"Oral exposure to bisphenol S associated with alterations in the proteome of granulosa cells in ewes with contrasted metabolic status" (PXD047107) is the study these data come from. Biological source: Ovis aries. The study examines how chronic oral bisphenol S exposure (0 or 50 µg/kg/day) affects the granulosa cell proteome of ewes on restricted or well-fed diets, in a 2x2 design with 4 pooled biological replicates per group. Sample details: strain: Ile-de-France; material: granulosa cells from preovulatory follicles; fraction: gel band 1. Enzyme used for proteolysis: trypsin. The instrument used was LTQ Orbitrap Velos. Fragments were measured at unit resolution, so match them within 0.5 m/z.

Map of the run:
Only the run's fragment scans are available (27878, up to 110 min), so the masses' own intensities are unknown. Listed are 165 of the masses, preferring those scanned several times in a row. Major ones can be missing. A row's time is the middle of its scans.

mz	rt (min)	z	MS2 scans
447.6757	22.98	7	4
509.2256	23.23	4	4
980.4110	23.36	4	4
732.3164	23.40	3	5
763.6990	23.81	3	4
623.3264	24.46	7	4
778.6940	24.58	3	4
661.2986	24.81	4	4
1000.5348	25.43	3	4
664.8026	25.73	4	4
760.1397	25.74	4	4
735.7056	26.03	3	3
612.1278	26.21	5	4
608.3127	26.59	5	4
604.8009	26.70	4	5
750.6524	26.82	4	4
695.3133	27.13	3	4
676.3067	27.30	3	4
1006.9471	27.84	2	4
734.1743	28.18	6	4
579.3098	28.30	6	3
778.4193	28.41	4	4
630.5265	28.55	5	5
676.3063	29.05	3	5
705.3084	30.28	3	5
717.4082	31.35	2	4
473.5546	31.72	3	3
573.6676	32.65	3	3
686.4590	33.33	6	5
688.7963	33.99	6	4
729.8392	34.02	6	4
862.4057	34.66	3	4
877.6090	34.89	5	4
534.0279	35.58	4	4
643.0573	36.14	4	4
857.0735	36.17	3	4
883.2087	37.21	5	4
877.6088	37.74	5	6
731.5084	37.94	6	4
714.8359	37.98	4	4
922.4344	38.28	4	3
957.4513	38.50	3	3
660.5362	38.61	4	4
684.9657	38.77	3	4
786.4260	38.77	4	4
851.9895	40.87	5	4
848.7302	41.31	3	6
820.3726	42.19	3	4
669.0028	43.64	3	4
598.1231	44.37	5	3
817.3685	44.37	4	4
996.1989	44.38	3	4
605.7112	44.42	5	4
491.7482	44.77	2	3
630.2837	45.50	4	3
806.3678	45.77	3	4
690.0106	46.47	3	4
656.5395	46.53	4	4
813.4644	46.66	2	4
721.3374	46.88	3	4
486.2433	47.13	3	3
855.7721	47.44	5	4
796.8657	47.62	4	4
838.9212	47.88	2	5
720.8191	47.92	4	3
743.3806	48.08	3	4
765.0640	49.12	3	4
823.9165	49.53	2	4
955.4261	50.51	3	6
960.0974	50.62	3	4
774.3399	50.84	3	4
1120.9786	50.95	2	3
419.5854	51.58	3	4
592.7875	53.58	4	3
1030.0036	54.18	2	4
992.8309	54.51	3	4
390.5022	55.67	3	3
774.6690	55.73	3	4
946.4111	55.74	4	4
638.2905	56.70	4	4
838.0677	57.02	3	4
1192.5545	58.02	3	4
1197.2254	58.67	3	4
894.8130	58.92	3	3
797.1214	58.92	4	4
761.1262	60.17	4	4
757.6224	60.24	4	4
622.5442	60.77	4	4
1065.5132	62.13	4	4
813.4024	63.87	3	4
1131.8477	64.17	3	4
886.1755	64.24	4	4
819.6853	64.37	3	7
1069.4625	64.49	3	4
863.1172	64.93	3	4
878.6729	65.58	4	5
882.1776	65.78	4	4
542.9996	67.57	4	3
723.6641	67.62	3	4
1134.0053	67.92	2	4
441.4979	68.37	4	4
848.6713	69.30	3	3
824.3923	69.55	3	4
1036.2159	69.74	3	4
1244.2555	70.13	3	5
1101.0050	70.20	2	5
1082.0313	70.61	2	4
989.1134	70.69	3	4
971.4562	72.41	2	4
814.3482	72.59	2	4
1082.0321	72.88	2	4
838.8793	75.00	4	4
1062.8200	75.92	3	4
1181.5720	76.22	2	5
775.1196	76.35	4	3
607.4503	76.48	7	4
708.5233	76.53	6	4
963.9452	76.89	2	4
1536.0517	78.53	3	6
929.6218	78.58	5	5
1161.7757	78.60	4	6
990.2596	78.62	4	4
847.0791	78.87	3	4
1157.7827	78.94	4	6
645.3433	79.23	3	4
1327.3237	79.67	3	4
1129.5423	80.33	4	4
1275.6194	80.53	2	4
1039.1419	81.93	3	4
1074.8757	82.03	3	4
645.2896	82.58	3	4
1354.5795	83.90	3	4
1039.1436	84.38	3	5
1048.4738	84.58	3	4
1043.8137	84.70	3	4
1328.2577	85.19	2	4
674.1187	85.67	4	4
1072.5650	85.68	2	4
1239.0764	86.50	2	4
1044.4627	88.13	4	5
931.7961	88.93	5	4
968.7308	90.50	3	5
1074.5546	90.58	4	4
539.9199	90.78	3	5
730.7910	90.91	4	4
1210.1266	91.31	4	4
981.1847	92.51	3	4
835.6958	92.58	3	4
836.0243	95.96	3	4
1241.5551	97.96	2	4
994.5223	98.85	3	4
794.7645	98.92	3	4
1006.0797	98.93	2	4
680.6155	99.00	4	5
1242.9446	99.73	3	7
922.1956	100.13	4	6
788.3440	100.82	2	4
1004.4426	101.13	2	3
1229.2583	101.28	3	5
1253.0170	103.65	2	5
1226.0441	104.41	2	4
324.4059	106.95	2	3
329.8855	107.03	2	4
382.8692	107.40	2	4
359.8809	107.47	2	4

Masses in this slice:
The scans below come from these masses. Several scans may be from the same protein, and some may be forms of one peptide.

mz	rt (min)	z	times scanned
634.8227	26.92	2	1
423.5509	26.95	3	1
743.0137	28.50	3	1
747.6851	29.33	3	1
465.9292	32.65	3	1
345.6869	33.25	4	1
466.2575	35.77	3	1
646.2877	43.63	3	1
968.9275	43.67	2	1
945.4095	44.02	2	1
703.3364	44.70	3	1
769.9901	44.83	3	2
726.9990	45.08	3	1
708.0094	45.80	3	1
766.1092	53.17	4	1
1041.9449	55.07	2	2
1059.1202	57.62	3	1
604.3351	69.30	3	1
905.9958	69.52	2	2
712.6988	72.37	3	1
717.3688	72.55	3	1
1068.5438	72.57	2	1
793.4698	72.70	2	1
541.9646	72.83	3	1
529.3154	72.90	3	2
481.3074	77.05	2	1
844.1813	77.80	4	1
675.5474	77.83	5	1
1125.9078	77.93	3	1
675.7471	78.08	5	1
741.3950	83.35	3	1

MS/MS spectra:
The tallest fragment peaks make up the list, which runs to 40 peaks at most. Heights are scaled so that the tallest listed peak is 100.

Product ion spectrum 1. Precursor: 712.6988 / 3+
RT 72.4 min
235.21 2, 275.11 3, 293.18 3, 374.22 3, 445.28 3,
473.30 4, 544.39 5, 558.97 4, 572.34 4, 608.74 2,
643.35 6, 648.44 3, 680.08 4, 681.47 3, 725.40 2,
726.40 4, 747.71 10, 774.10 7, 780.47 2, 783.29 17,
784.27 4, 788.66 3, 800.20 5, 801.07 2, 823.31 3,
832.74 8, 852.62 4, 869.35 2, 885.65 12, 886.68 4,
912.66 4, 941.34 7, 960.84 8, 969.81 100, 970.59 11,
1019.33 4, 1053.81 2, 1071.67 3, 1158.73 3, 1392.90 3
Annotation: 788.66 y6; 885.65 y7; 1071.67 y8; 1158.73 y9; 648.44 y10 2+; 1392.90 y11; 747.71 y12 2+; 783.29 y13 2+; 832.74 y14 2+; 912.66 y15 2+; 969.81 y17 2+; 1019.33 y18 2+; 473.30 b5; 572.34 b6; 643.35 b7; 774.10 y13-H2O 2+; 726.40 b8-H2O; 445.28 a5; 544.39 a6; 960.84 y17-H2O 2+ or y17-NH3 2+; 886.68 y7 isotope
Best candidate: VVGGC(cam)VATPHSWPWQVSLR 0.99
Source protein: Plasminogen (JEQ12_018991, A0A836D3E0)

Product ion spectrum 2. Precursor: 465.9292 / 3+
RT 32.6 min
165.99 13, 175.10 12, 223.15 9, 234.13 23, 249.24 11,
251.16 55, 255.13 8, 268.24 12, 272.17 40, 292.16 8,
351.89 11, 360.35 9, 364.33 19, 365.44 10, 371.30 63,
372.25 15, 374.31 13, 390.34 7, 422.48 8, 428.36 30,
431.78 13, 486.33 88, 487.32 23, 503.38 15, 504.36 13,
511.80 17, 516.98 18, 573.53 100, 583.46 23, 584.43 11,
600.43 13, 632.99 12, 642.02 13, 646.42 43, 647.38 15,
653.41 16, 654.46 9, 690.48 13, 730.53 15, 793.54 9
Annotation: 234.13 y2; 390.34 y4; 690.48 y6; 516.98 y9 2+; 573.53 y10 2+; 642.02 y11 2+; 428.36 y11 3+; 251.16 b2; 364.33 b3; 486.33 y5-H2O; 422.48 y11-H2O 3+; 223.15 a2; 487.32 y5-H2O isotope
Best candidate: IHLVDKWNGVSK 0.99
Source protein: Scavenger receptor class B member 1 (SCARB1, A0AC11AW30)

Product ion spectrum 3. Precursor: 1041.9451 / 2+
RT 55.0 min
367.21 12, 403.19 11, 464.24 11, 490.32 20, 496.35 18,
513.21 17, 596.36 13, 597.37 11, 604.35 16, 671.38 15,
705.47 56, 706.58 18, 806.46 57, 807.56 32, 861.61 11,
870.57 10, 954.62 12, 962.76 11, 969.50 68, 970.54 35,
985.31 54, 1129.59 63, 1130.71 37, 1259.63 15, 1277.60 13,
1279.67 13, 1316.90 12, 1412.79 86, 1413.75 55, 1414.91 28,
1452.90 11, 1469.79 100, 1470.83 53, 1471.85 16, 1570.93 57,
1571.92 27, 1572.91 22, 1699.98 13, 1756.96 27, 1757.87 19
Annotation: 403.19 y3; 490.32 y4; 604.35 y5; 705.47 y6; 806.46 y7; 969.50 y8; 1129.59 y9; 1412.79 y11; 1469.79 y12; 1570.93 y13; 1699.98 y14; 1756.96 y15; 985.31 y17 2+; 513.21 b5; 671.38 b7; 954.62 b9; 1277.60 b11; 367.21 b4-NH3; 496.35 b5-NH3; 596.36 b6-H2O; 1259.63 b11-H2O; 706.58 y6 isotope; 807.56 y7 isotope; 970.54 y8 isotope; 1130.71 y9 isotope; 1413.75 y11 isotope; 1470.83 y12 isotope; 1571.92 y13 isotope; 1757.87 y15 isotope
Best candidate: NPDGETGPWC(cam)YTTNSEVR 0.99
Source protein: Plasminogen (JEQ12_018991, A0A836D3E0)

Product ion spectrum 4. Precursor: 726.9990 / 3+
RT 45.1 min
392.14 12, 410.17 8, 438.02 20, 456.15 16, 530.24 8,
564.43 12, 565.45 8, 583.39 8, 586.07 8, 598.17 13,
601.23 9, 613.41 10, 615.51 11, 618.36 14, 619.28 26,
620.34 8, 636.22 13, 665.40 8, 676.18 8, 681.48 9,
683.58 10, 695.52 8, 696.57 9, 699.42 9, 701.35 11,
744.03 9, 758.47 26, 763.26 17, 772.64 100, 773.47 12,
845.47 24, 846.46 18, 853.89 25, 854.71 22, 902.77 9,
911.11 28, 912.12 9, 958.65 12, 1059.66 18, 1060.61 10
Annotation: 564.43 y4; 701.35 y5; 758.47 y6; 845.47 y7; 958.65 y8; 1059.66 y9; 615.51 y11 2+; 744.03 y14 2+; 772.64 y15 2+; 853.89 y16 2+; 911.11 y17 2+; 636.22 b6; 618.36 b6-H2O; 619.28 b6-NH3; 620.34 b6-NH3 isotope; 1060.61 y9 isotope
Best candidate: GN(deam)GENYGGTVAVTISGHTC(cam)QR 0.85
Source protein: Plasminogen (JEQ12_018991, A0A836D3E0)

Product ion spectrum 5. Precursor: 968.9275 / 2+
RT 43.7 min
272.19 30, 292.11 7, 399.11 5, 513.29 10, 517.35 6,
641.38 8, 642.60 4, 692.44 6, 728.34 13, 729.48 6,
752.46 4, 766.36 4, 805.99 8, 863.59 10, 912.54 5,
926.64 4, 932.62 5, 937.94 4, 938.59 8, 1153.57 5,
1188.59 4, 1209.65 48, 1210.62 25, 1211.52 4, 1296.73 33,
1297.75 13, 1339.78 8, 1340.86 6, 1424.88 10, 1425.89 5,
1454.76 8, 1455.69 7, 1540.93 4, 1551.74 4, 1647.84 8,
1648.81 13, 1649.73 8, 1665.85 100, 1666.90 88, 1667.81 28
Annotation: 272.19 y2; 752.46 y6; 926.64 y7; 1209.65 y9; 1296.73 y10; 1424.88 y11; 805.99 y13 2+; 863.59 y14 2+; 513.29 b5; 641.38 b6; 728.34 b7; 1665.85 b14; 1647.84 b14-H2O; 1648.81 b14-NH3; 729.48 b7 isotope; 1210.62 y9 isotope; 1297.75 y10 isotope; 1425.89 y11 isotope; 1649.73 b14-NH3 isotope; 1666.90 b14 isotope
Best candidate: NPDADKSPWC(pam)YTTDPR 0.85
Source protein: Plasminogen (JEQ12_018991, A0A836D3E0)

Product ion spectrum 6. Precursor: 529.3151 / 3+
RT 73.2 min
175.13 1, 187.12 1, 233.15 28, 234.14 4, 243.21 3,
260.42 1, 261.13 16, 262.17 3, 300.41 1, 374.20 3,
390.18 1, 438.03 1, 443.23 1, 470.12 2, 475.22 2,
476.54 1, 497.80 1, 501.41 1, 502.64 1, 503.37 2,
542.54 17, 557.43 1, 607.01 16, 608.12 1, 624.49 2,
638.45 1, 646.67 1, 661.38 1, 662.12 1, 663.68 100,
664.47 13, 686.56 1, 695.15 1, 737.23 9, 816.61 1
Annotation: 542.54 y10 2+; 607.01 y11 2+; 663.68 y12 2+; 737.23 y13 2+; 261.13 b2; 374.20 b3; 503.37 b4; 233.15 a2; 475.22 a4
Best candidate: LFLEPSRADIALLK 0.99
Source protein: Plasminogen (JEQ12_018991, A0A836D3E0)

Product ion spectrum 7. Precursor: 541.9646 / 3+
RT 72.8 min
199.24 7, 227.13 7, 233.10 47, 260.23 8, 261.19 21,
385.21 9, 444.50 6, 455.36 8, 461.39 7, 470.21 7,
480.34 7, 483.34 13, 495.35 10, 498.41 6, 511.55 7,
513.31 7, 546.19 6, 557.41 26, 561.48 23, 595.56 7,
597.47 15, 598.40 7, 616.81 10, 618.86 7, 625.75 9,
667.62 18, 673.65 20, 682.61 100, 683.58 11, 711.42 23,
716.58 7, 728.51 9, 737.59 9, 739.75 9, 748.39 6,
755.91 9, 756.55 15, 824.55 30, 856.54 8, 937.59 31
Compared with scan 6, this peptide measures about 37.95 Da heavier. The peaks in common include scan 6's b2. Moved by the same mass, divided by the ion's charge: that scan's y10 2+ to 561.48, y11 2+ to 625.75, y12 2+ to 682.61, y13 2+ to 755.91.
Annotation: 260.23 y2; 444.50 y4; 557.41 y5; 937.59 y8; 561.48 y10 2+; 625.75 y11 2+; 682.61 y12 2+; 455.36 y12 3+; 755.91 y13 2+; 261.19 b2; 739.75 b13 2+; 233.10 a2
Best candidate: LFLEPSRADIALLK with a calcium ion in place of two protons (+37.947 Da) (unlocalised) 0.90
Source protein: Plasminogen (JEQ12_018991, A0A836D3E0)

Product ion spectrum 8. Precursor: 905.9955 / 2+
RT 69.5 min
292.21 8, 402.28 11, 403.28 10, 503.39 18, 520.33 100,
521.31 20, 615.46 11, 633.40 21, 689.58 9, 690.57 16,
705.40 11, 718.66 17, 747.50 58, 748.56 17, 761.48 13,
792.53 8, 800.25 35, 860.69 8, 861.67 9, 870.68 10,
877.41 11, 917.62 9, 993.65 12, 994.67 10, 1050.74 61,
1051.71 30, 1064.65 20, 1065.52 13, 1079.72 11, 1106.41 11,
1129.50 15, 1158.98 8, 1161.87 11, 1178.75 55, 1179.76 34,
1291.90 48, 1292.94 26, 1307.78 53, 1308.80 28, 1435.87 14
Annotation: 520.33 y4; 690.57 y6; 747.50 y7; 993.65 y9; 1050.74 y10; 1178.75 y11; 1307.78 y12; 1435.87 y13; 718.66 y13 2+; 800.25 y14 2+; 761.48 b6; 917.62 b8; 1064.65 b9; 1291.90 b12; 503.39 y4-NH3; 615.46 b5-H2O or y5-H2O; 633.40 y5 or b5; 521.31 y4 isotope; 748.56 y7 isotope; 1051.71 y10 isotope; 1065.52 b9 isotope; 1179.76 y11 isotope; 1292.94 b12 isotope; 1308.80 y12 isotope
Best candidate: LVYKEQGVFGGIPTFR 0.99
Source protein: Scavenger receptor class B member 1 (SCARB1, A0AC11AW30)

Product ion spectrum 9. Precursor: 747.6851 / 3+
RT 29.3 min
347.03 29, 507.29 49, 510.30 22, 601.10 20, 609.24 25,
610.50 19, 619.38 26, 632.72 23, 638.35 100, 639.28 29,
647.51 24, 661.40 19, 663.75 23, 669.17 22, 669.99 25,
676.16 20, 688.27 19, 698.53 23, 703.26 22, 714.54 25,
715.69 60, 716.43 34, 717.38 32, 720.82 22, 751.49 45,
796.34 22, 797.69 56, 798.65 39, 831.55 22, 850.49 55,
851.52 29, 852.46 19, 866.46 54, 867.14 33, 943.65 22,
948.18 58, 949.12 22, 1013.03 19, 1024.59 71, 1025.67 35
Annotation: 507.29 y5; 638.35 y6; 751.49 y7; 850.49 y8; 1024.59 y9; 866.46 y15 2+; 948.18 y16 2+; 510.30 b4; 647.51 b5; 609.24 b10 2+; 619.38 a5; 639.28 y6 isotope; 851.52 y8 isotope; 1025.67 y9 isotope
Best candidate: AFQYHGKEQQC(pam)VIMGESSK 0.40
Source protein: Plasminogen (JEQ12_018991, A0A836D3E0), if the peptide is right

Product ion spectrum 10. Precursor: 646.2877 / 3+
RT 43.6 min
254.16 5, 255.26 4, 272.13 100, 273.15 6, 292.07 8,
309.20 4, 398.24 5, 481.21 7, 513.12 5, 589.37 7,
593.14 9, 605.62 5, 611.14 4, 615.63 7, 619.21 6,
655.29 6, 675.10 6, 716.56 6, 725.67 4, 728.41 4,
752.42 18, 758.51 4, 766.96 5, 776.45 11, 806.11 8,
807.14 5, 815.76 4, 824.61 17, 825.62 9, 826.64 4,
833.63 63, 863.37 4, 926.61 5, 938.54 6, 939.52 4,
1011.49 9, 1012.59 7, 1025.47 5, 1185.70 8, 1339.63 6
The same neutral mass as scan 5, at another charge and at about the same time. Recurring here: scan 5's b5, b7, y2, y6, y7, y13 2+ and y14 2+.
Annotation: 272.13 y2; 589.37 y5; 752.42 y6; 926.61 y7; 605.62 y9 2+; 806.11 y13 2+; 863.37 y14 2+; 398.24 b4; 513.12 b5; 728.41 b7; 1011.49 b9; 1185.70 b10; 593.14 b10 2+; 675.10 b11 2+; 725.67 b12 2+; 833.63 b14 2+; 254.16 y2-H2O; 309.20 b3-H2O; 716.56 b12-H2O 2+; 766.96 b13-H2O 2+; 824.61 b14-H2O 2+; 1012.59 b9 isotope
Best candidate: NPDADKSPWC(pam)YTTDPR 0.90
Source protein: Plasminogen (JEQ12_018991, A0A836D3E0)

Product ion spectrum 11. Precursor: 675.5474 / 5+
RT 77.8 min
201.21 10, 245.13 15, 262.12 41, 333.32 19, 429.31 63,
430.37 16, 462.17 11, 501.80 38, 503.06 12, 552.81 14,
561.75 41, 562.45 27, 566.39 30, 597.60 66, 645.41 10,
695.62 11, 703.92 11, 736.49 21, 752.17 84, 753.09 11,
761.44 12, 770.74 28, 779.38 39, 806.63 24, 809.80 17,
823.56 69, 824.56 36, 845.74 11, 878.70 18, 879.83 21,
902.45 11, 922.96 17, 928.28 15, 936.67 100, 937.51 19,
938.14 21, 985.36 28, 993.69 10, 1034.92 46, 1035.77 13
Annotation: 429.31 y4; 566.39 y5; 736.49 y7; 823.56 y8; 993.69 y10; 597.60 y12 2+; 752.17 y15 2+; 501.80 y15 3+; 809.80 y16 2+; 902.45 y18 2+; 262.12 b2; 333.32 b3; 936.67 b16 2+; 985.36 b17 2+; 1034.92 b18 2+; 201.21 y2-NH3; 245.13 b2-NH3; 824.56 y8 isotope
Best candidate: FNAPLFLSHPHFYNADPVLAEAVSGLHPNAK 0.99
Source protein: Scavenger receptor class B member 1 (SCARB1, A0AC11AW30)

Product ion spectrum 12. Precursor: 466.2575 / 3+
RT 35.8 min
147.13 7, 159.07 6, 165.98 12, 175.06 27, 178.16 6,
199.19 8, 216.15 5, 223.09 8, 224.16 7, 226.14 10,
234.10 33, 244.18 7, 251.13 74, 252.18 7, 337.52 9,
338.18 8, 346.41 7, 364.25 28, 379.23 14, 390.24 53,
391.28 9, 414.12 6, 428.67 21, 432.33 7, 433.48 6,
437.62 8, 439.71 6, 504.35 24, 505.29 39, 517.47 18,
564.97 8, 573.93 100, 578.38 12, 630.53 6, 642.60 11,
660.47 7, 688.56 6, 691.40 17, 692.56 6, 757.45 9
Relative to scan 2, this peptide measures about 0.98 Da heavier. Recurring here: scan 2's b2, b3, y2, y4, y9 2+, y10 2+ and y11 3+.
Annotation: 147.13 y1; 234.10 y2; 390.24 y4; 505.29 y5; 691.40 y6; 517.47 y9 2+; 573.93 y10 2+; 642.60 y11 2+; 428.67 y11 3+; 251.13 b2; 364.25 b3; 578.38 b5; 504.35 b8 2+; 216.15 y2-H2O; 564.97 y10-H2O 2+; 159.07 imm W; 391.28 y4 isotope; 692.56 y6 isotope
Best candidate: IHLVDKWN(deam)GVSK 0.99
Source protein: Scavenger receptor class B member 1 (SCARB1, A0AC11AW30)

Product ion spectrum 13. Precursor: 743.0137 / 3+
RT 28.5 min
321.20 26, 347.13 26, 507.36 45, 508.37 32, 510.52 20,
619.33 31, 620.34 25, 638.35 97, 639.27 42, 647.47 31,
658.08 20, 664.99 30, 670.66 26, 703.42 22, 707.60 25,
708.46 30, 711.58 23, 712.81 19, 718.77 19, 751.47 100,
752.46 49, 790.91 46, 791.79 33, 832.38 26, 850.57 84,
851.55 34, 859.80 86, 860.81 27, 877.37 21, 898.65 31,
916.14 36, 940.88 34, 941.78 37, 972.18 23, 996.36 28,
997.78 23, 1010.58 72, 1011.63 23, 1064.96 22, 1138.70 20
Annotation: 321.20 y3; 507.36 y5; 638.35 y6; 751.47 y7; 850.57 y8; 1010.58 y9; 1138.70 y10; 790.91 y14 2+; 859.80 y15 2+; 940.88 y16 2+; 670.66 y17 3+; 347.13 b3; 647.47 b5; 997.78 b17 2+; 639.27 y6 isotope; 752.46 y7 isotope; 851.55 y8 isotope; 1011.63 y9 isotope
Best candidate: AFQYHGKEQQC(cam)VIMGESSK 0.99
Source protein: Plasminogen (JEQ12_018991, A0A836D3E0)

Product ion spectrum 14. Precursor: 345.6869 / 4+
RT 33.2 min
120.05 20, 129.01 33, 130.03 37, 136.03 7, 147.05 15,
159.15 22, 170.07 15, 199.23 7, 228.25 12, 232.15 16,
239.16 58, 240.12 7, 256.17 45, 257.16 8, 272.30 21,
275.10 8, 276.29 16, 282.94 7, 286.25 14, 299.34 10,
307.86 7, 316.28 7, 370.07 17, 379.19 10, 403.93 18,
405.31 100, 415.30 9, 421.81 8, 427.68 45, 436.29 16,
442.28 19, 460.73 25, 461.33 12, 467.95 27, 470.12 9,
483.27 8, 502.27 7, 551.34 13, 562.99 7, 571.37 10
Annotation: 147.05 y1; 275.10 y2; 502.27 y4; 405.31 y6 2+; 470.12 y7 2+; 562.99 y8 2+; 427.68 y9 3+; 256.17 b2; 442.28 b3; 571.37 b4; 286.25 b4 2+; 239.16 b2-NH3; 228.25 a2; 129.01 b2 2+ or y1-H2O; 120.05 imm F; 159.15 imm W
Best candidate: VRWEFC(cam)NLKK 0.99
Source protein: Plasminogen (JEQ12_018991, A0A836D3E0)

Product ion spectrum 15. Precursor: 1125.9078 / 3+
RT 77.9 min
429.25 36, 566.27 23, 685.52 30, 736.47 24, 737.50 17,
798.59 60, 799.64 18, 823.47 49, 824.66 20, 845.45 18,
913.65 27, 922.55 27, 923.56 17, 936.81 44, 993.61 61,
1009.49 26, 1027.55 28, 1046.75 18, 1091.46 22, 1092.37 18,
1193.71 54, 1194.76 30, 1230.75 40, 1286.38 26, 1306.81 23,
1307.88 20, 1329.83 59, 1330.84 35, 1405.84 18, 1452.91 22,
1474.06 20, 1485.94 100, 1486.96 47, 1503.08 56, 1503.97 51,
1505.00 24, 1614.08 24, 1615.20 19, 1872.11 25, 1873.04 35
Annotation: 429.25 y4; 566.27 y5; 736.47 y7; 823.47 y8; 922.55 y9; 993.61 y10; 1193.71 y12; 1306.81 y13; 1405.84 y14; 1503.08 y15; 1027.55 b9; 1873.04 b16; 936.81 b16 2+; 1091.46 b19 2+; 1474.06 b27 2+; 845.45 y17 2+ or b23-H2O 3+; 824.66 y8 isotope; 923.56 y9 isotope; 1194.76 y12 isotope; 1307.88 y13 isotope; 1503.97 y15 isotope
Best candidate: FNAPLFLSHPHFYN(deam)ADPVLAEAVSGLHPNAK with an M+1 precursor 0.70 / FNAPLFLSHPHFYNADPVLAEAVSGLHPNAK with an M+2 precursor 0.15
Either deamidation, or the instrument picked a heavier isotope.
Source protein: Scavenger receptor class B member 1 (SCARB1, A0AC11AW30)

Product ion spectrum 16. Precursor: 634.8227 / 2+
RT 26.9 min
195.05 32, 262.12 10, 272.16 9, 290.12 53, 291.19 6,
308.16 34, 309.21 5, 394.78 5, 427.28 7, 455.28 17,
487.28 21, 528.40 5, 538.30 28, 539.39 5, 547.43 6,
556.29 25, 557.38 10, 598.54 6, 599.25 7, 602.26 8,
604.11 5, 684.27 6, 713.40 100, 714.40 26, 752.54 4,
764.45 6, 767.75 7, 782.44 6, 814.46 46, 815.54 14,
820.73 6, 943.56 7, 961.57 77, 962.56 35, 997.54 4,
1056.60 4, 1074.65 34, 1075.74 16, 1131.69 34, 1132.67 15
Annotation: 272.16 y2; 487.28 y4; 713.40 y6; 814.46 y7; 961.57 y8; 1074.65 y9; 1131.69 y10; 195.05 b2; 308.16 b3; 455.28 b4; 556.29 b5; 782.44 b7; 997.54 b9; 599.25 y5-NH3; 943.56 y8-H2O; 1056.60 y9-H2O; 290.12 b3-H2O; 538.30 b5-H2O; 764.45 b7-H2O; 427.28 a4; 528.40 a5; 539.39 b5-H2O isotope; 557.38 b5 isotope; 714.40 y6 isotope; 815.54 y7 isotope; 962.56 y8 isotope; 1075.74 y9 isotope; 1132.67 y10 isotope
Best candidate: HGIFTPETNPR 0.99
Source protein: Plasminogen (JEQ12_018991, A0A836D3E0)

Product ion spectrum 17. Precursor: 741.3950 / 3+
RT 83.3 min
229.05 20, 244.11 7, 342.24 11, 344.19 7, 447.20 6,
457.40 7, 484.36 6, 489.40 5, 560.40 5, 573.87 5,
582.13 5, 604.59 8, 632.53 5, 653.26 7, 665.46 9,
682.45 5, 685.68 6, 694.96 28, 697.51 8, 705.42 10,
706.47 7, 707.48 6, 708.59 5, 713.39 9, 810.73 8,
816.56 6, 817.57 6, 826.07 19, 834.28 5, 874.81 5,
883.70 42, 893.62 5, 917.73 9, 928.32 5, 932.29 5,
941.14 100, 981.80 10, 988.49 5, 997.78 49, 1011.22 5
Annotation: 604.59 y5; 917.73 y8; 694.96 y13 2+; 826.07 y15 2+; 883.70 y16 2+; 941.14 y17 2+; 997.78 y18 2+; 665.46 y18 3+; 229.05 b2; 342.24 b3; 457.40 b4; 816.56 b7-H2O
Best candidate: DLLDDYVNTQGASLLTLSRK 0.90
Source protein: Plasminogen (JEQ12_018991, A0A836D3E0)

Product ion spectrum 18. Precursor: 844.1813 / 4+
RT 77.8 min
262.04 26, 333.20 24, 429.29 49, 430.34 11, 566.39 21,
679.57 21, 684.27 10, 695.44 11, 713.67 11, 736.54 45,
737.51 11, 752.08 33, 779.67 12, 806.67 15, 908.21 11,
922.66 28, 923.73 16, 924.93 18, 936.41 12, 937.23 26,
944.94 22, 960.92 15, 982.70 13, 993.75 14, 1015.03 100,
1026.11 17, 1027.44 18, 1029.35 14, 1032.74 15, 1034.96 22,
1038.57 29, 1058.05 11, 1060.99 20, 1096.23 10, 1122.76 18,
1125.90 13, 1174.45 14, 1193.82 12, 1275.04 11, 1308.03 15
The same neutral mass as scan 11, at another charge and at about the same time. Shared peaks include scan 11's b3, b16 2+, b18 2+, y4, y5, y7, y10 and y15 2+.
Annotation: 429.29 y4; 566.39 y5; 679.57 y6; 736.54 y7; 922.66 y9; 993.75 y10; 1122.76 y11; 1193.82 y12; 752.08 y15 2+; 1125.90 y21 2+; 1174.45 y22 2+; 944.94 y26 3+; 1038.57 y29 3+; 262.04 b2; 333.20 b3; 1027.44 b9; 936.41 b16 2+; 1034.96 b18 2+; 1015.03 b28 3+ or y28 3+; 737.51 y7 isotope; 923.73 y9 isotope
Best candidate: FNAPLFLSHPHFYNADPVLAEAVSGLHPNAK 0.99
Source protein: Scavenger receptor class B member 1 (SCARB1, A0AC11AW30)

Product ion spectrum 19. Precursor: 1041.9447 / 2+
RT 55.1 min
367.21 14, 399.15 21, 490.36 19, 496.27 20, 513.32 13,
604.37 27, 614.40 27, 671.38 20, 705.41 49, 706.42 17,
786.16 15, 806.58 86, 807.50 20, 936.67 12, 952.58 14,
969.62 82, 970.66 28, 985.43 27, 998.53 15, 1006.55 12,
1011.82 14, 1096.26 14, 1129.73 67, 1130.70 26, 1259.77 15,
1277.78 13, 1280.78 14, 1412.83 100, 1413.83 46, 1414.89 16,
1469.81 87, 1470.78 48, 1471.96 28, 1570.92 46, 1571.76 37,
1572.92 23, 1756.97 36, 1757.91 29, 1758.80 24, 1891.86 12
Same precursor as scan 3 and at about the same time. Recurring here: that scan's y6, y7, y8, y9, y11, y12, y13 and y15.
Annotation: 490.36 y4; 604.37 y5; 705.41 y6; 806.58 y7; 969.62 y8; 1129.73 y9; 1412.83 y11; 1469.81 y12; 1570.92 y13; 786.16 y13 2+; 1756.97 y15; 513.32 b5; 614.40 b6; 671.38 b7; 1277.78 b11; 952.58 y8-NH3; 367.21 b4-NH3; 496.27 b5-NH3; 1259.77 b11-H2O; 1891.86 b17-NH3; 936.67 y16 2+ or b9-H2O; 706.42 y6 isotope; 807.50 y7 isotope; 970.66 y8 isotope; 1130.70 y9 isotope; 1413.83 y11 isotope; 1470.78 y12 isotope; 1571.76 y13 isotope; 1757.91 y15 isotope
Best candidate: NPDGETGPWC(cam)YTTNSEVR 0.99
Source protein: Plasminogen (JEQ12_018991, A0A836D3E0)

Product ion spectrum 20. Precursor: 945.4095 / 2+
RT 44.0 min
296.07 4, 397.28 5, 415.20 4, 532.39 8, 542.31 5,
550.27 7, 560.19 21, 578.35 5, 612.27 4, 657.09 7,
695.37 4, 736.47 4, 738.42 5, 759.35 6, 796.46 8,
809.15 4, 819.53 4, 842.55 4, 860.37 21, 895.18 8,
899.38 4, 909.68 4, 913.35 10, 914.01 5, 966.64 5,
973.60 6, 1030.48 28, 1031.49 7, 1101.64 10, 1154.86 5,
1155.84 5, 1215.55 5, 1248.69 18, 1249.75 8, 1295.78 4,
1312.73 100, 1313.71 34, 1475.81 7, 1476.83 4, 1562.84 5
Annotation: 612.27 y4; 759.35 y5; 973.60 y7; 1101.64 y9; 1215.55 y10; 1312.73 y11; 1475.81 y12; 738.42 y12 2+; 1562.84 y13; 895.18 y15 2+; 415.20 b4; 578.35 b5; 542.31 y9-H2O 2+; 397.28 b4-H2O; 560.19 b5-H2O; 899.38 b9-H2O; 550.27 a5; 860.37 y6 or b8; 1030.48 y8 or b10; 1313.71 y11 isotope; 1476.83 y12 isotope
Best candidate: TPESYPNAGLTM(ox)NYC(cam)R 0.99
Source protein: Plasminogen (JEQ12_018991, A0A836D3E0)

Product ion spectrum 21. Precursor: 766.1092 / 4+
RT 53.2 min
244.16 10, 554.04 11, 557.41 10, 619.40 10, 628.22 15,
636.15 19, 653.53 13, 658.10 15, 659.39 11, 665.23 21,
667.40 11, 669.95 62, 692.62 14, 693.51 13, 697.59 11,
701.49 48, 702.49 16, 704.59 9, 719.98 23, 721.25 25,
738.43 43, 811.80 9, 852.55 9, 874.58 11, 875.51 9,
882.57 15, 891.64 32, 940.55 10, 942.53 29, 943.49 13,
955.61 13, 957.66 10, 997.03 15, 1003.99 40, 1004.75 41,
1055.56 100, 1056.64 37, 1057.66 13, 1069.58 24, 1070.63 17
Annotation: 244.16 y2; 697.59 y6; 882.57 y8; 811.80 y14 2+; 891.64 y15 2+; 955.61 y16 2+; 669.95 y17 3+; 667.40 b5; 942.53 b7; 1055.56 b8; 943.49 b7 isotope
Best candidate: KLFDYC(cam)DIPQC(cam)ESSFDC(pam)GKPKVEPK 0.40
Source protein: Plasminogen (JEQ12_018991, A0A836D3E0), if the peptide is right

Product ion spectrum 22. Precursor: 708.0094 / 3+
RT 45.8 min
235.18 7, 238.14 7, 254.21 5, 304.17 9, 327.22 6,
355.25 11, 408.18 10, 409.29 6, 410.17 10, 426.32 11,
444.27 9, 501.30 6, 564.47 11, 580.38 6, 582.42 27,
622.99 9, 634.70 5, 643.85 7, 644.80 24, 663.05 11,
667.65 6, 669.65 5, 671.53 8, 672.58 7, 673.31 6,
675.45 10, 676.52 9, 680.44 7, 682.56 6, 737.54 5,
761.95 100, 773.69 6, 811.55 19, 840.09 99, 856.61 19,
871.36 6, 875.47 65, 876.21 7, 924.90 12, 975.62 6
Annotation: 737.54 y6; 761.95 y12 2+; 811.55 y13 2+; 840.09 y14 2+; 875.47 y15 2+; 924.90 y16 2+; 975.62 y17 2+; 444.27 b5; 501.30 b6; 871.36 b9; 355.25 b4-H2O; 426.32 b5-H2O; 582.42 b7-H2O
Best candidate: ATTVAGVPC(pam)QEWAAQEPHR 0.70
Source protein: Plasminogen (JEQ12_018991, A0A836D3E0), if the peptide is right

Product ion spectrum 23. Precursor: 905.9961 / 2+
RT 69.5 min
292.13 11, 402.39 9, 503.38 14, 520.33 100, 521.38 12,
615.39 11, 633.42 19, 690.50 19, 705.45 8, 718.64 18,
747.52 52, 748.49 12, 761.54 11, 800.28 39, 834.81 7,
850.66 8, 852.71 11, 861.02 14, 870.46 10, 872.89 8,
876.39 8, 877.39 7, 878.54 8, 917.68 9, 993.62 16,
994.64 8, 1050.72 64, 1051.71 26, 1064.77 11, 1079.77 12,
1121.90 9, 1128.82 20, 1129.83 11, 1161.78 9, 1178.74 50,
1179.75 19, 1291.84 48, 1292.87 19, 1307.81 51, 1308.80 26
The same precursor as scan 8 and at about the same time. Shared peaks include that scan's y6, y7, y9, y10, y11, y12, y13 2+ and y14 2+.
Annotation: 520.33 y4; 690.50 y6; 747.52 y7; 993.62 y9; 1050.72 y10; 1178.74 y11; 1307.81 y12; 718.64 y13 2+; 800.28 y14 2+; 761.54 b6; 917.68 b8; 1064.77 b9; 1291.84 b12; 503.38 y4-NH3; 615.39 b5-H2O or y5-H2O; 633.42 y5 or b5; 1161.78 b11-NH3 or y11-NH3; 521.38 y4 isotope; 748.49 y7 isotope; 994.64 y9 isotope; 1051.71 y10 isotope; 1179.75 y11 isotope; 1292.87 b12 isotope; 1308.80 y12 isotope
Best candidate: LVYKEQGVFGGIPTFR 0.99
Source protein: Scavenger receptor class B member 1 (SCARB1, A0AC11AW30)

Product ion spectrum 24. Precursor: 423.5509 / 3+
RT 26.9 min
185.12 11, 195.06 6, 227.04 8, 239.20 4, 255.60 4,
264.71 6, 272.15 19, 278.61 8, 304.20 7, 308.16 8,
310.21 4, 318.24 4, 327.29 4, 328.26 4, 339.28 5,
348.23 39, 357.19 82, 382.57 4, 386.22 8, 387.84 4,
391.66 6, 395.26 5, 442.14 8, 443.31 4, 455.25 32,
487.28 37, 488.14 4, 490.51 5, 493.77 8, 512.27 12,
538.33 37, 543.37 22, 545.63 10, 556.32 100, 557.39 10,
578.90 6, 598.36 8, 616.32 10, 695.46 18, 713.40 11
Same neutral mass as scan 16, in a different charge state and at about the same time. Shared peaks include scan 16's b2, b3, b4, b5, y2, y4 and y6.
Annotation: 272.15 y2; 386.22 y3; 487.28 y4; 616.32 y5; 713.40 y6; 357.19 y6 2+; 195.06 b2; 308.16 b3; 455.25 b4; 556.32 b5; 278.61 b5 2+; 327.29 b6 2+; 391.66 b7 2+; 442.14 b8 2+; 348.23 y6-H2O 2+; 488.14 y4 isotope; 557.39 b5 isotope
Best candidate: HGIFTPETNPR 0.99
Source protein: Plasminogen (JEQ12_018991, A0A836D3E0)

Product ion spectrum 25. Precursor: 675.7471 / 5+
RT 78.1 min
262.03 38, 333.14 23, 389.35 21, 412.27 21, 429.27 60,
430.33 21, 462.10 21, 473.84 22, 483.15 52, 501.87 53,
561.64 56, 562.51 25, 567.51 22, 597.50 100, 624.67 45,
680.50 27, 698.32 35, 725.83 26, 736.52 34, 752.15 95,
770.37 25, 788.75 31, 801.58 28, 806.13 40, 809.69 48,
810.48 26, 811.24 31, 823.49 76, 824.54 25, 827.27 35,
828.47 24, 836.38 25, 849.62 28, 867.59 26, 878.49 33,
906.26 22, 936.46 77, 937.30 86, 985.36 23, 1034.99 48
Annotation: 429.27 y4; 736.52 y7; 823.49 y8; 462.10 y9 2+; 597.50 y12 2+; 752.15 y15 2+; 501.87 y15 3+; 809.69 y16 2+; 262.03 b2; 333.14 b3; 936.46 b16 2+; 624.67 b16 3+; 985.36 b17 2+; 1034.99 b18 2+; 824.54 y8 isotope
Best candidate: FNAPLFLSHPHFYNADPVLAEAVSGLHPNAK with an M+1 precursor 0.80 / FNAPLFLSHPHFYN(deam)ADPVLAEAVSGLHPNAK 0.15
Either deamidation, or the instrument picked a heavier isotope.
Source protein: Scavenger receptor class B member 1 (SCARB1, A0AC11AW30)

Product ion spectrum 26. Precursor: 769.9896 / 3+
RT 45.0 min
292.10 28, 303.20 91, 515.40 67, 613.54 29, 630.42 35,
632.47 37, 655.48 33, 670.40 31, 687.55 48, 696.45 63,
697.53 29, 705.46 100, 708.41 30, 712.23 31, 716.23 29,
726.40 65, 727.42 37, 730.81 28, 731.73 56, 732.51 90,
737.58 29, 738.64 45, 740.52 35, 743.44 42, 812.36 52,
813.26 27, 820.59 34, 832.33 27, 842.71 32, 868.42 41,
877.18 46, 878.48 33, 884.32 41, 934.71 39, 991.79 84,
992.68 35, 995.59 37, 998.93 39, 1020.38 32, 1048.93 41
Annotation: 303.20 y2; 515.40 y4; 630.42 y5; 832.33 y7; 995.59 y8; 812.36 y13 2+; 877.18 y14 2+; 934.71 y15 2+; 991.79 y16 2+; 1048.93 y17 2+
Best candidate: NPDNDENGPWC(pam)YTTDPDKR 0.70
Source protein: Plasminogen (JEQ12_018991, A0A836D3E0), if the peptide is right

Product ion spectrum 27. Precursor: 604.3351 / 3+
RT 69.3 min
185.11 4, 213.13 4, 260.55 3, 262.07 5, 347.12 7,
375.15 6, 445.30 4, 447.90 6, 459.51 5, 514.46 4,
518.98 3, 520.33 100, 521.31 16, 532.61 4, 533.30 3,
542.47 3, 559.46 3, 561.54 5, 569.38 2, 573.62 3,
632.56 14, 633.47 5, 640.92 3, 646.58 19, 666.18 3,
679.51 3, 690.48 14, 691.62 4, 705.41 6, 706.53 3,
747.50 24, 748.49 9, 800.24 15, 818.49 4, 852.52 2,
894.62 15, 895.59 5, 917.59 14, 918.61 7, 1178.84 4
Same neutral mass as scan 23, in a different charge state and at about the same time. Shared peaks include scan 23's b8, y4, y6, y7 and y14 2+.
Annotation: 520.33 y4; 690.48 y6; 747.50 y7; 894.62 y8; 447.90 y8 2+; 800.24 y14 2+; 213.13 b2; 818.49 b7; 917.59 b8; 459.51 b8 2+; 561.54 b10 2+; 646.58 b12 2+; 521.31 y4 isotope; 691.62 y6 isotope; 748.49 y7 isotope; 895.59 y8 isotope; 918.61 b8 isotope
Best candidate: LVYKEQGVFGGIPTFR 0.99
Source protein: Scavenger receptor class B member 1 (SCARB1, A0AC11AW30)

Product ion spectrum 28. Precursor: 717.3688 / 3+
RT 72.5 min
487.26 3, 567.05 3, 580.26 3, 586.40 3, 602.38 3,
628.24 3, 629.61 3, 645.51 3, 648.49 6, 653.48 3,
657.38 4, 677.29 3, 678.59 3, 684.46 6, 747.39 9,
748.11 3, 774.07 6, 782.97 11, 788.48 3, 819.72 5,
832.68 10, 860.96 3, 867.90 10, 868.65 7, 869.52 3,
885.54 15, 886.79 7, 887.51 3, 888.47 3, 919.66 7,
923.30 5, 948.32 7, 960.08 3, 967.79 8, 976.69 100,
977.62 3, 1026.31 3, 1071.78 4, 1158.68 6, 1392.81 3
Compared with scan 1, the neutral mass is about 14.01 Da heavier. Recurring here: scan 1's y7, y8, y9, y10 2+, y11, y12 2+, y13 2+ and y14 2+. Moved by the same mass, divided by the ion's charge: scan 1's b5 to 487.26, b6 to 586.40, b7 to 657.38, y15 2+ to 919.66, y17 2+ to 976.69.
Annotation: 602.38 y5; 788.48 y6; 885.54 y7; 1071.78 y8; 1158.68 y9; 648.49 y10 2+; 1392.81 y11; 747.39 y12 2+; 782.97 y13 2+; 832.68 y14 2+; 919.66 y15 2+; 976.69 y17 2+; 1026.31 y18 2+; 487.26 b5; 586.40 b6; 657.38 b7
Best candidate: VVGGC(pam)VATPHSWPWQVSLR 0.90
Source protein: Plasminogen (JEQ12_018991, A0A836D3E0)

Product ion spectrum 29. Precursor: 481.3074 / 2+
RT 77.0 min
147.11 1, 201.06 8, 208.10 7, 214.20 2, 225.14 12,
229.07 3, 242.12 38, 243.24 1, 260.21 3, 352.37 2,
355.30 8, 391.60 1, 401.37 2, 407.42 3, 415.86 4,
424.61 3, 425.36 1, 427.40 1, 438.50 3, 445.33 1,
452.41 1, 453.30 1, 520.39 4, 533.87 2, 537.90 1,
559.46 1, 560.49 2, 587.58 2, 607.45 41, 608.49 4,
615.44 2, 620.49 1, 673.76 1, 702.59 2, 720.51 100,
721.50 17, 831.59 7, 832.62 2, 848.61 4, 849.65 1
Annotation: 260.21 y2; 407.42 y3; 520.39 y4; 607.45 y5; 720.51 y6; 848.61 y7; 242.12 b2; 355.30 b3; 831.59 y7-NH3; 415.86 y7-H2O 2+; 225.14 b2-NH3; 608.49 y5 isotope; 721.50 y6 isotope; 832.62 y7-NH3 isotope; 849.65 y7 isotope
Best candidate: LQLSLFLK 0.99
Source protein: Scavenger receptor class B member 1 (SCARB1, A0AC11AW30)

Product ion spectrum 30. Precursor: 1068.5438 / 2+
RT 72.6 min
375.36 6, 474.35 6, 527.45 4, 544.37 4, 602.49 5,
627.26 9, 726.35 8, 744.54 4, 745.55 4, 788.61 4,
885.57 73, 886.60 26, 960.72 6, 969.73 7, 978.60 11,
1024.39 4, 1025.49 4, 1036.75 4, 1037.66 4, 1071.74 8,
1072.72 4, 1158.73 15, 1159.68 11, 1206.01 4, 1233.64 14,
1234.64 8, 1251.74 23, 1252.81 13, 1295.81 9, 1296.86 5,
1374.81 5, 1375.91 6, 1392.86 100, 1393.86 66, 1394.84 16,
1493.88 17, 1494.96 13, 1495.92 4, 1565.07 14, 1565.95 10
Same neutral mass as scan 1, at another charge and at about the same time. Recurring here: scan 1's y6, y7, y8, y9, y11 and y17 2+.
Annotation: 375.36 y3; 474.35 y4; 602.49 y5; 788.61 y6; 885.57 y7; 1071.74 y8; 1158.73 y9; 1295.81 y10; 1392.86 y11; 1493.88 y12; 1565.07 y13; 969.73 y17 2+; 744.54 b8; 978.60 b10; 1251.74 b12; 1374.81 y11-H2O; 1375.91 y11-NH3; 726.35 b8-H2O; 1233.64 b12-H2O; 544.37 a6; 1037.66 a11; 886.60 y7 isotope; 1072.72 y8 isotope; 1159.68 y9 isotope; 1234.64 b12-H2O isotope; 1252.81 b12 isotope; 1296.86 y10 isotope; 1393.86 y11 isotope; 1494.96 y12 isotope; 1565.95 y13 isotope
Best candidate: VVGGC(cam)VATPHSWPWQVSLR 0.99
Source protein: Plasminogen (JEQ12_018991, A0A836D3E0)

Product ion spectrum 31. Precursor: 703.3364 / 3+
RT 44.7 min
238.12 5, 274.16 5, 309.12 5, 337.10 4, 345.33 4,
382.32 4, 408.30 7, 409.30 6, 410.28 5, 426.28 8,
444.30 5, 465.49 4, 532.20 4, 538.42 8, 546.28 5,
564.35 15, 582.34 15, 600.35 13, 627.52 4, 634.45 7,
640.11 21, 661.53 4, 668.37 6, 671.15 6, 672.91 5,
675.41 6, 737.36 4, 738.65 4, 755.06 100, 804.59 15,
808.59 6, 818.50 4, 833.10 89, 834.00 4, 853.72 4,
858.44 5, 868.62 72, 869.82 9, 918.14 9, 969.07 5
Annotation: 538.42 y4; 737.36 y6; 808.59 y7; 755.06 y12 2+; 804.59 y13 2+; 833.10 y14 2+; 868.62 y15 2+; 918.14 y16 2+; 274.16 b3; 444.30 b5; 600.35 b7; 640.11 y17-H2O 3+; 426.28 b5-H2O; 582.34 b7-H2O
Best candidate: ATTVAGVPC(cam)QEWAAQEPHR 0.99
Source protein: Plasminogen (JEQ12_018991, A0A836D3E0)

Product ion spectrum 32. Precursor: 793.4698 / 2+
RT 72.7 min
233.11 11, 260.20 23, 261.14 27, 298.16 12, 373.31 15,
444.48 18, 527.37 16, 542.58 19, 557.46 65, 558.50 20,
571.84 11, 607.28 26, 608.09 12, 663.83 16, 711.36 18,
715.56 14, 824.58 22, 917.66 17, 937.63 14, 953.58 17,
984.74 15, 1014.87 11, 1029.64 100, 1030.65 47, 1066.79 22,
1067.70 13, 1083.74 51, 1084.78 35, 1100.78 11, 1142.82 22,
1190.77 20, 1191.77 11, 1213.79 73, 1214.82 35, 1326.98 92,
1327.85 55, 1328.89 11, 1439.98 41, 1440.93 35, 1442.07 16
Relative to scan 7, the neutral mass is about 37.95 Da lighter. Recurring here: scan 7's b2, y2, y4 and y5. Shifted by that mass, divided by the ion's charge: scan 7's y10 2+ to 542.58.
Annotation: 260.20 y2; 373.31 y3; 444.48 y4; 557.46 y5; 1083.74 y10; 542.58 y10 2+; 261.14 b2; 1029.64 b9; 1142.82 b10; 1213.79 b11; 1326.98 b12; 1439.98 b13; 1066.79 y10-NH3; 233.11 a2; 607.28 y11 2+ or b11 2+; 663.83 y12 2+ or b12 2+; 558.50 y5 isotope; 1030.65 b9 isotope; 1067.70 y10-NH3 isotope; 1084.78 y10 isotope; 1214.82 b11 isotope; 1327.85 b12 isotope; 1440.93 b13 isotope
Best candidate: LFLEPSRADIALLK 0.99
Source protein: Plasminogen (JEQ12_018991, A0A836D3E0)

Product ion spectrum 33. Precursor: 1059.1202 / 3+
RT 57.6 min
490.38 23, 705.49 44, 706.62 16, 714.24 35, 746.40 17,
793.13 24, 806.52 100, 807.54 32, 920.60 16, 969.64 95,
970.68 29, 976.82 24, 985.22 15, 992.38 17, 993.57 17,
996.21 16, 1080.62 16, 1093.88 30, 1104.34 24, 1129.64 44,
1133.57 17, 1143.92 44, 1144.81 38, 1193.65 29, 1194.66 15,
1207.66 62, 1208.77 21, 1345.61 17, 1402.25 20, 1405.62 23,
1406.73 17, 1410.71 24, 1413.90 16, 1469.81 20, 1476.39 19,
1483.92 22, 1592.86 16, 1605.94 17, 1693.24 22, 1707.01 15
Annotation: 490.38 y4; 705.49 y6; 806.52 y7; 969.64 y8; 1129.64 y9; 1469.81 y12; 992.38 y17 2+; 1345.61 y22 2+; 1193.65 b9; 1405.62 b11; 1104.34 b18 2+; 746.40 b6-NH3; 706.62 y6 isotope; 807.54 y7 isotope; 970.68 y8 isotope; 1194.66 b9 isotope; 1406.73 b11 isotope
Best candidate: NLEENYC(cam)RNPDGE(me)TGPWC(cam)YTTNSEVR 0.15 / NLEENYC(cam)R(me)NPDGETGPWC(cam)YTTNSEVR 0.10 / NLEENYC(cam)RNPD(me)GETGPWC(cam)YTTNSEVR 0.05
Too few site-determining ions to place the modification firmly.
Source protein: Plasminogen (JEQ12_018991, A0A836D3E0), if the peptide is right

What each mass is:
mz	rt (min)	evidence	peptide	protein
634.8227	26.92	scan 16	HGIFTPETNPR	Plasminogen (A0A836D3E0)
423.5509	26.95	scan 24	HGIFTPETNPR	Plasminogen (A0A836D3E0)
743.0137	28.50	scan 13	AFQYHGKEQQC(cam)VIMGESSK	Plasminogen (A0A836D3E0)
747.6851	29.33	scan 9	AFQYHGKEQQC(pam)VIMGESSK (only a guess)	Plasminogen (A0A836D3E0), if the peptide is right
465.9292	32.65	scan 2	IHLVDKWNGVSK	SCARB1
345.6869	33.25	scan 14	VRWEFC(cam)NLKK	Plasminogen (A0A836D3E0)
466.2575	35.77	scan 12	IHLVDKWN(deam)GVSK	SCARB1
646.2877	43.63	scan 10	NPDADKSPWC(pam)YTTDPR	Plasminogen (A0A836D3E0)
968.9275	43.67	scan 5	NPDADKSPWC(pam)YTTDPR	Plasminogen (A0A836D3E0)
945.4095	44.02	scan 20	TPESYPNAGLTM(ox)NYC(cam)R	Plasminogen (A0A836D3E0)
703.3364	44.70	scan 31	ATTVAGVPC(cam)QEWAAQEPHR	Plasminogen (A0A836D3E0)
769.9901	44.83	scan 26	NPDNDENGPWC(pam)YTTDPDKR (uncertain)	Plasminogen (A0A836D3E0), if the peptide is right
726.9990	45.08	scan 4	GN(deam)GENYGGTVAVTISGHTC(cam)QR	Plasminogen (A0A836D3E0)
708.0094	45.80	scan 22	ATTVAGVPC(pam)QEWAAQEPHR (uncertain)	Plasminogen (A0A836D3E0), if the peptide is right
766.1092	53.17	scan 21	KLFDYC(cam)DIPQC(cam)ESSFDC(pam)GKPKVEPK (only a guess)	Plasminogen (A0A836D3E0), if the peptide is right
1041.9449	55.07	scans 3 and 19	NPDGETGPWC(cam)YTTNSEVR	Plasminogen (A0A836D3E0)
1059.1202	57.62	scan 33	NLEENYC(cam)RNPDGE(me)TGPWC(cam)YTTNSEVR (only a guess)	Plasminogen (A0A836D3E0), if the peptide is right
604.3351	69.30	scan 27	LVYKEQGVFGGIPTFR	SCARB1
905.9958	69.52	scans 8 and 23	LVYKEQGVFGGIPTFR	SCARB1
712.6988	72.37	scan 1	VVGGC(cam)VATPHSWPWQVSLR	Plasminogen (A0A836D3E0)
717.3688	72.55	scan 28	VVGGC(pam)VATPHSWPWQVSLR	Plasminogen (A0A836D3E0)
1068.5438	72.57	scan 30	VVGGC(cam)VATPHSWPWQVSLR	Plasminogen (A0A836D3E0)
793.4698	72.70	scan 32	LFLEPSRADIALLK	Plasminogen (A0A836D3E0)
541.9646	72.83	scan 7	LFLEPSRADIALLK with a calcium ion in place of two protons (+37.947 Da) (unlocalised)	Plasminogen (A0A836D3E0)
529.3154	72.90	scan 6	LFLEPSRADIALLK	Plasminogen (A0A836D3E0)
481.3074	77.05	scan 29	LQLSLFLK	SCARB1
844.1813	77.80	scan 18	FNAPLFLSHPHFYNADPVLAEAVSGLHPNAK	SCARB1
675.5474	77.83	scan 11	FNAPLFLSHPHFYNADPVLAEAVSGLHPNAK	SCARB1
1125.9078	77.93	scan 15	FNAPLFLSHPHFYN(deam)ADPVLAEAVSGLHPNAK with an M+1 precursor (uncertain)	SCARB1
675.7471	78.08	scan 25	FNAPLFLSHPHFYNADPVLAEAVSGLHPNAK with an M+1 precursor (uncertain)	SCARB1
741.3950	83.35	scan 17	DLLDDYVNTQGASLLTLSRK	Plasminogen (A0A836D3E0)

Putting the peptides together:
- Scans 1, 3, 4, 5, 6, 7, 10, 13, 14, 16, 17, 19, 20, 24, 28, 30, 31 and 32: 11 peptides of Plasminogen (JEQ12_018991, A0A836D3E0). These scans cover residues 91-110, 134-152, 349-369, 397-414, 483-524, 565-594, 651-669 and 727-740 of its 919 residues. Scans 9, 21, 22, 26 and 33 may belong here too.
- Scans 2, 8, 11, 12, 15, 18, 23, 25, 27 and 29: 4 peptides of Scavenger receptor class B member 1 (SCARB1, A0AC11AW30). These scans cover residues 231-242, 285-300, 336-366 and 388-395 of its 564 residues.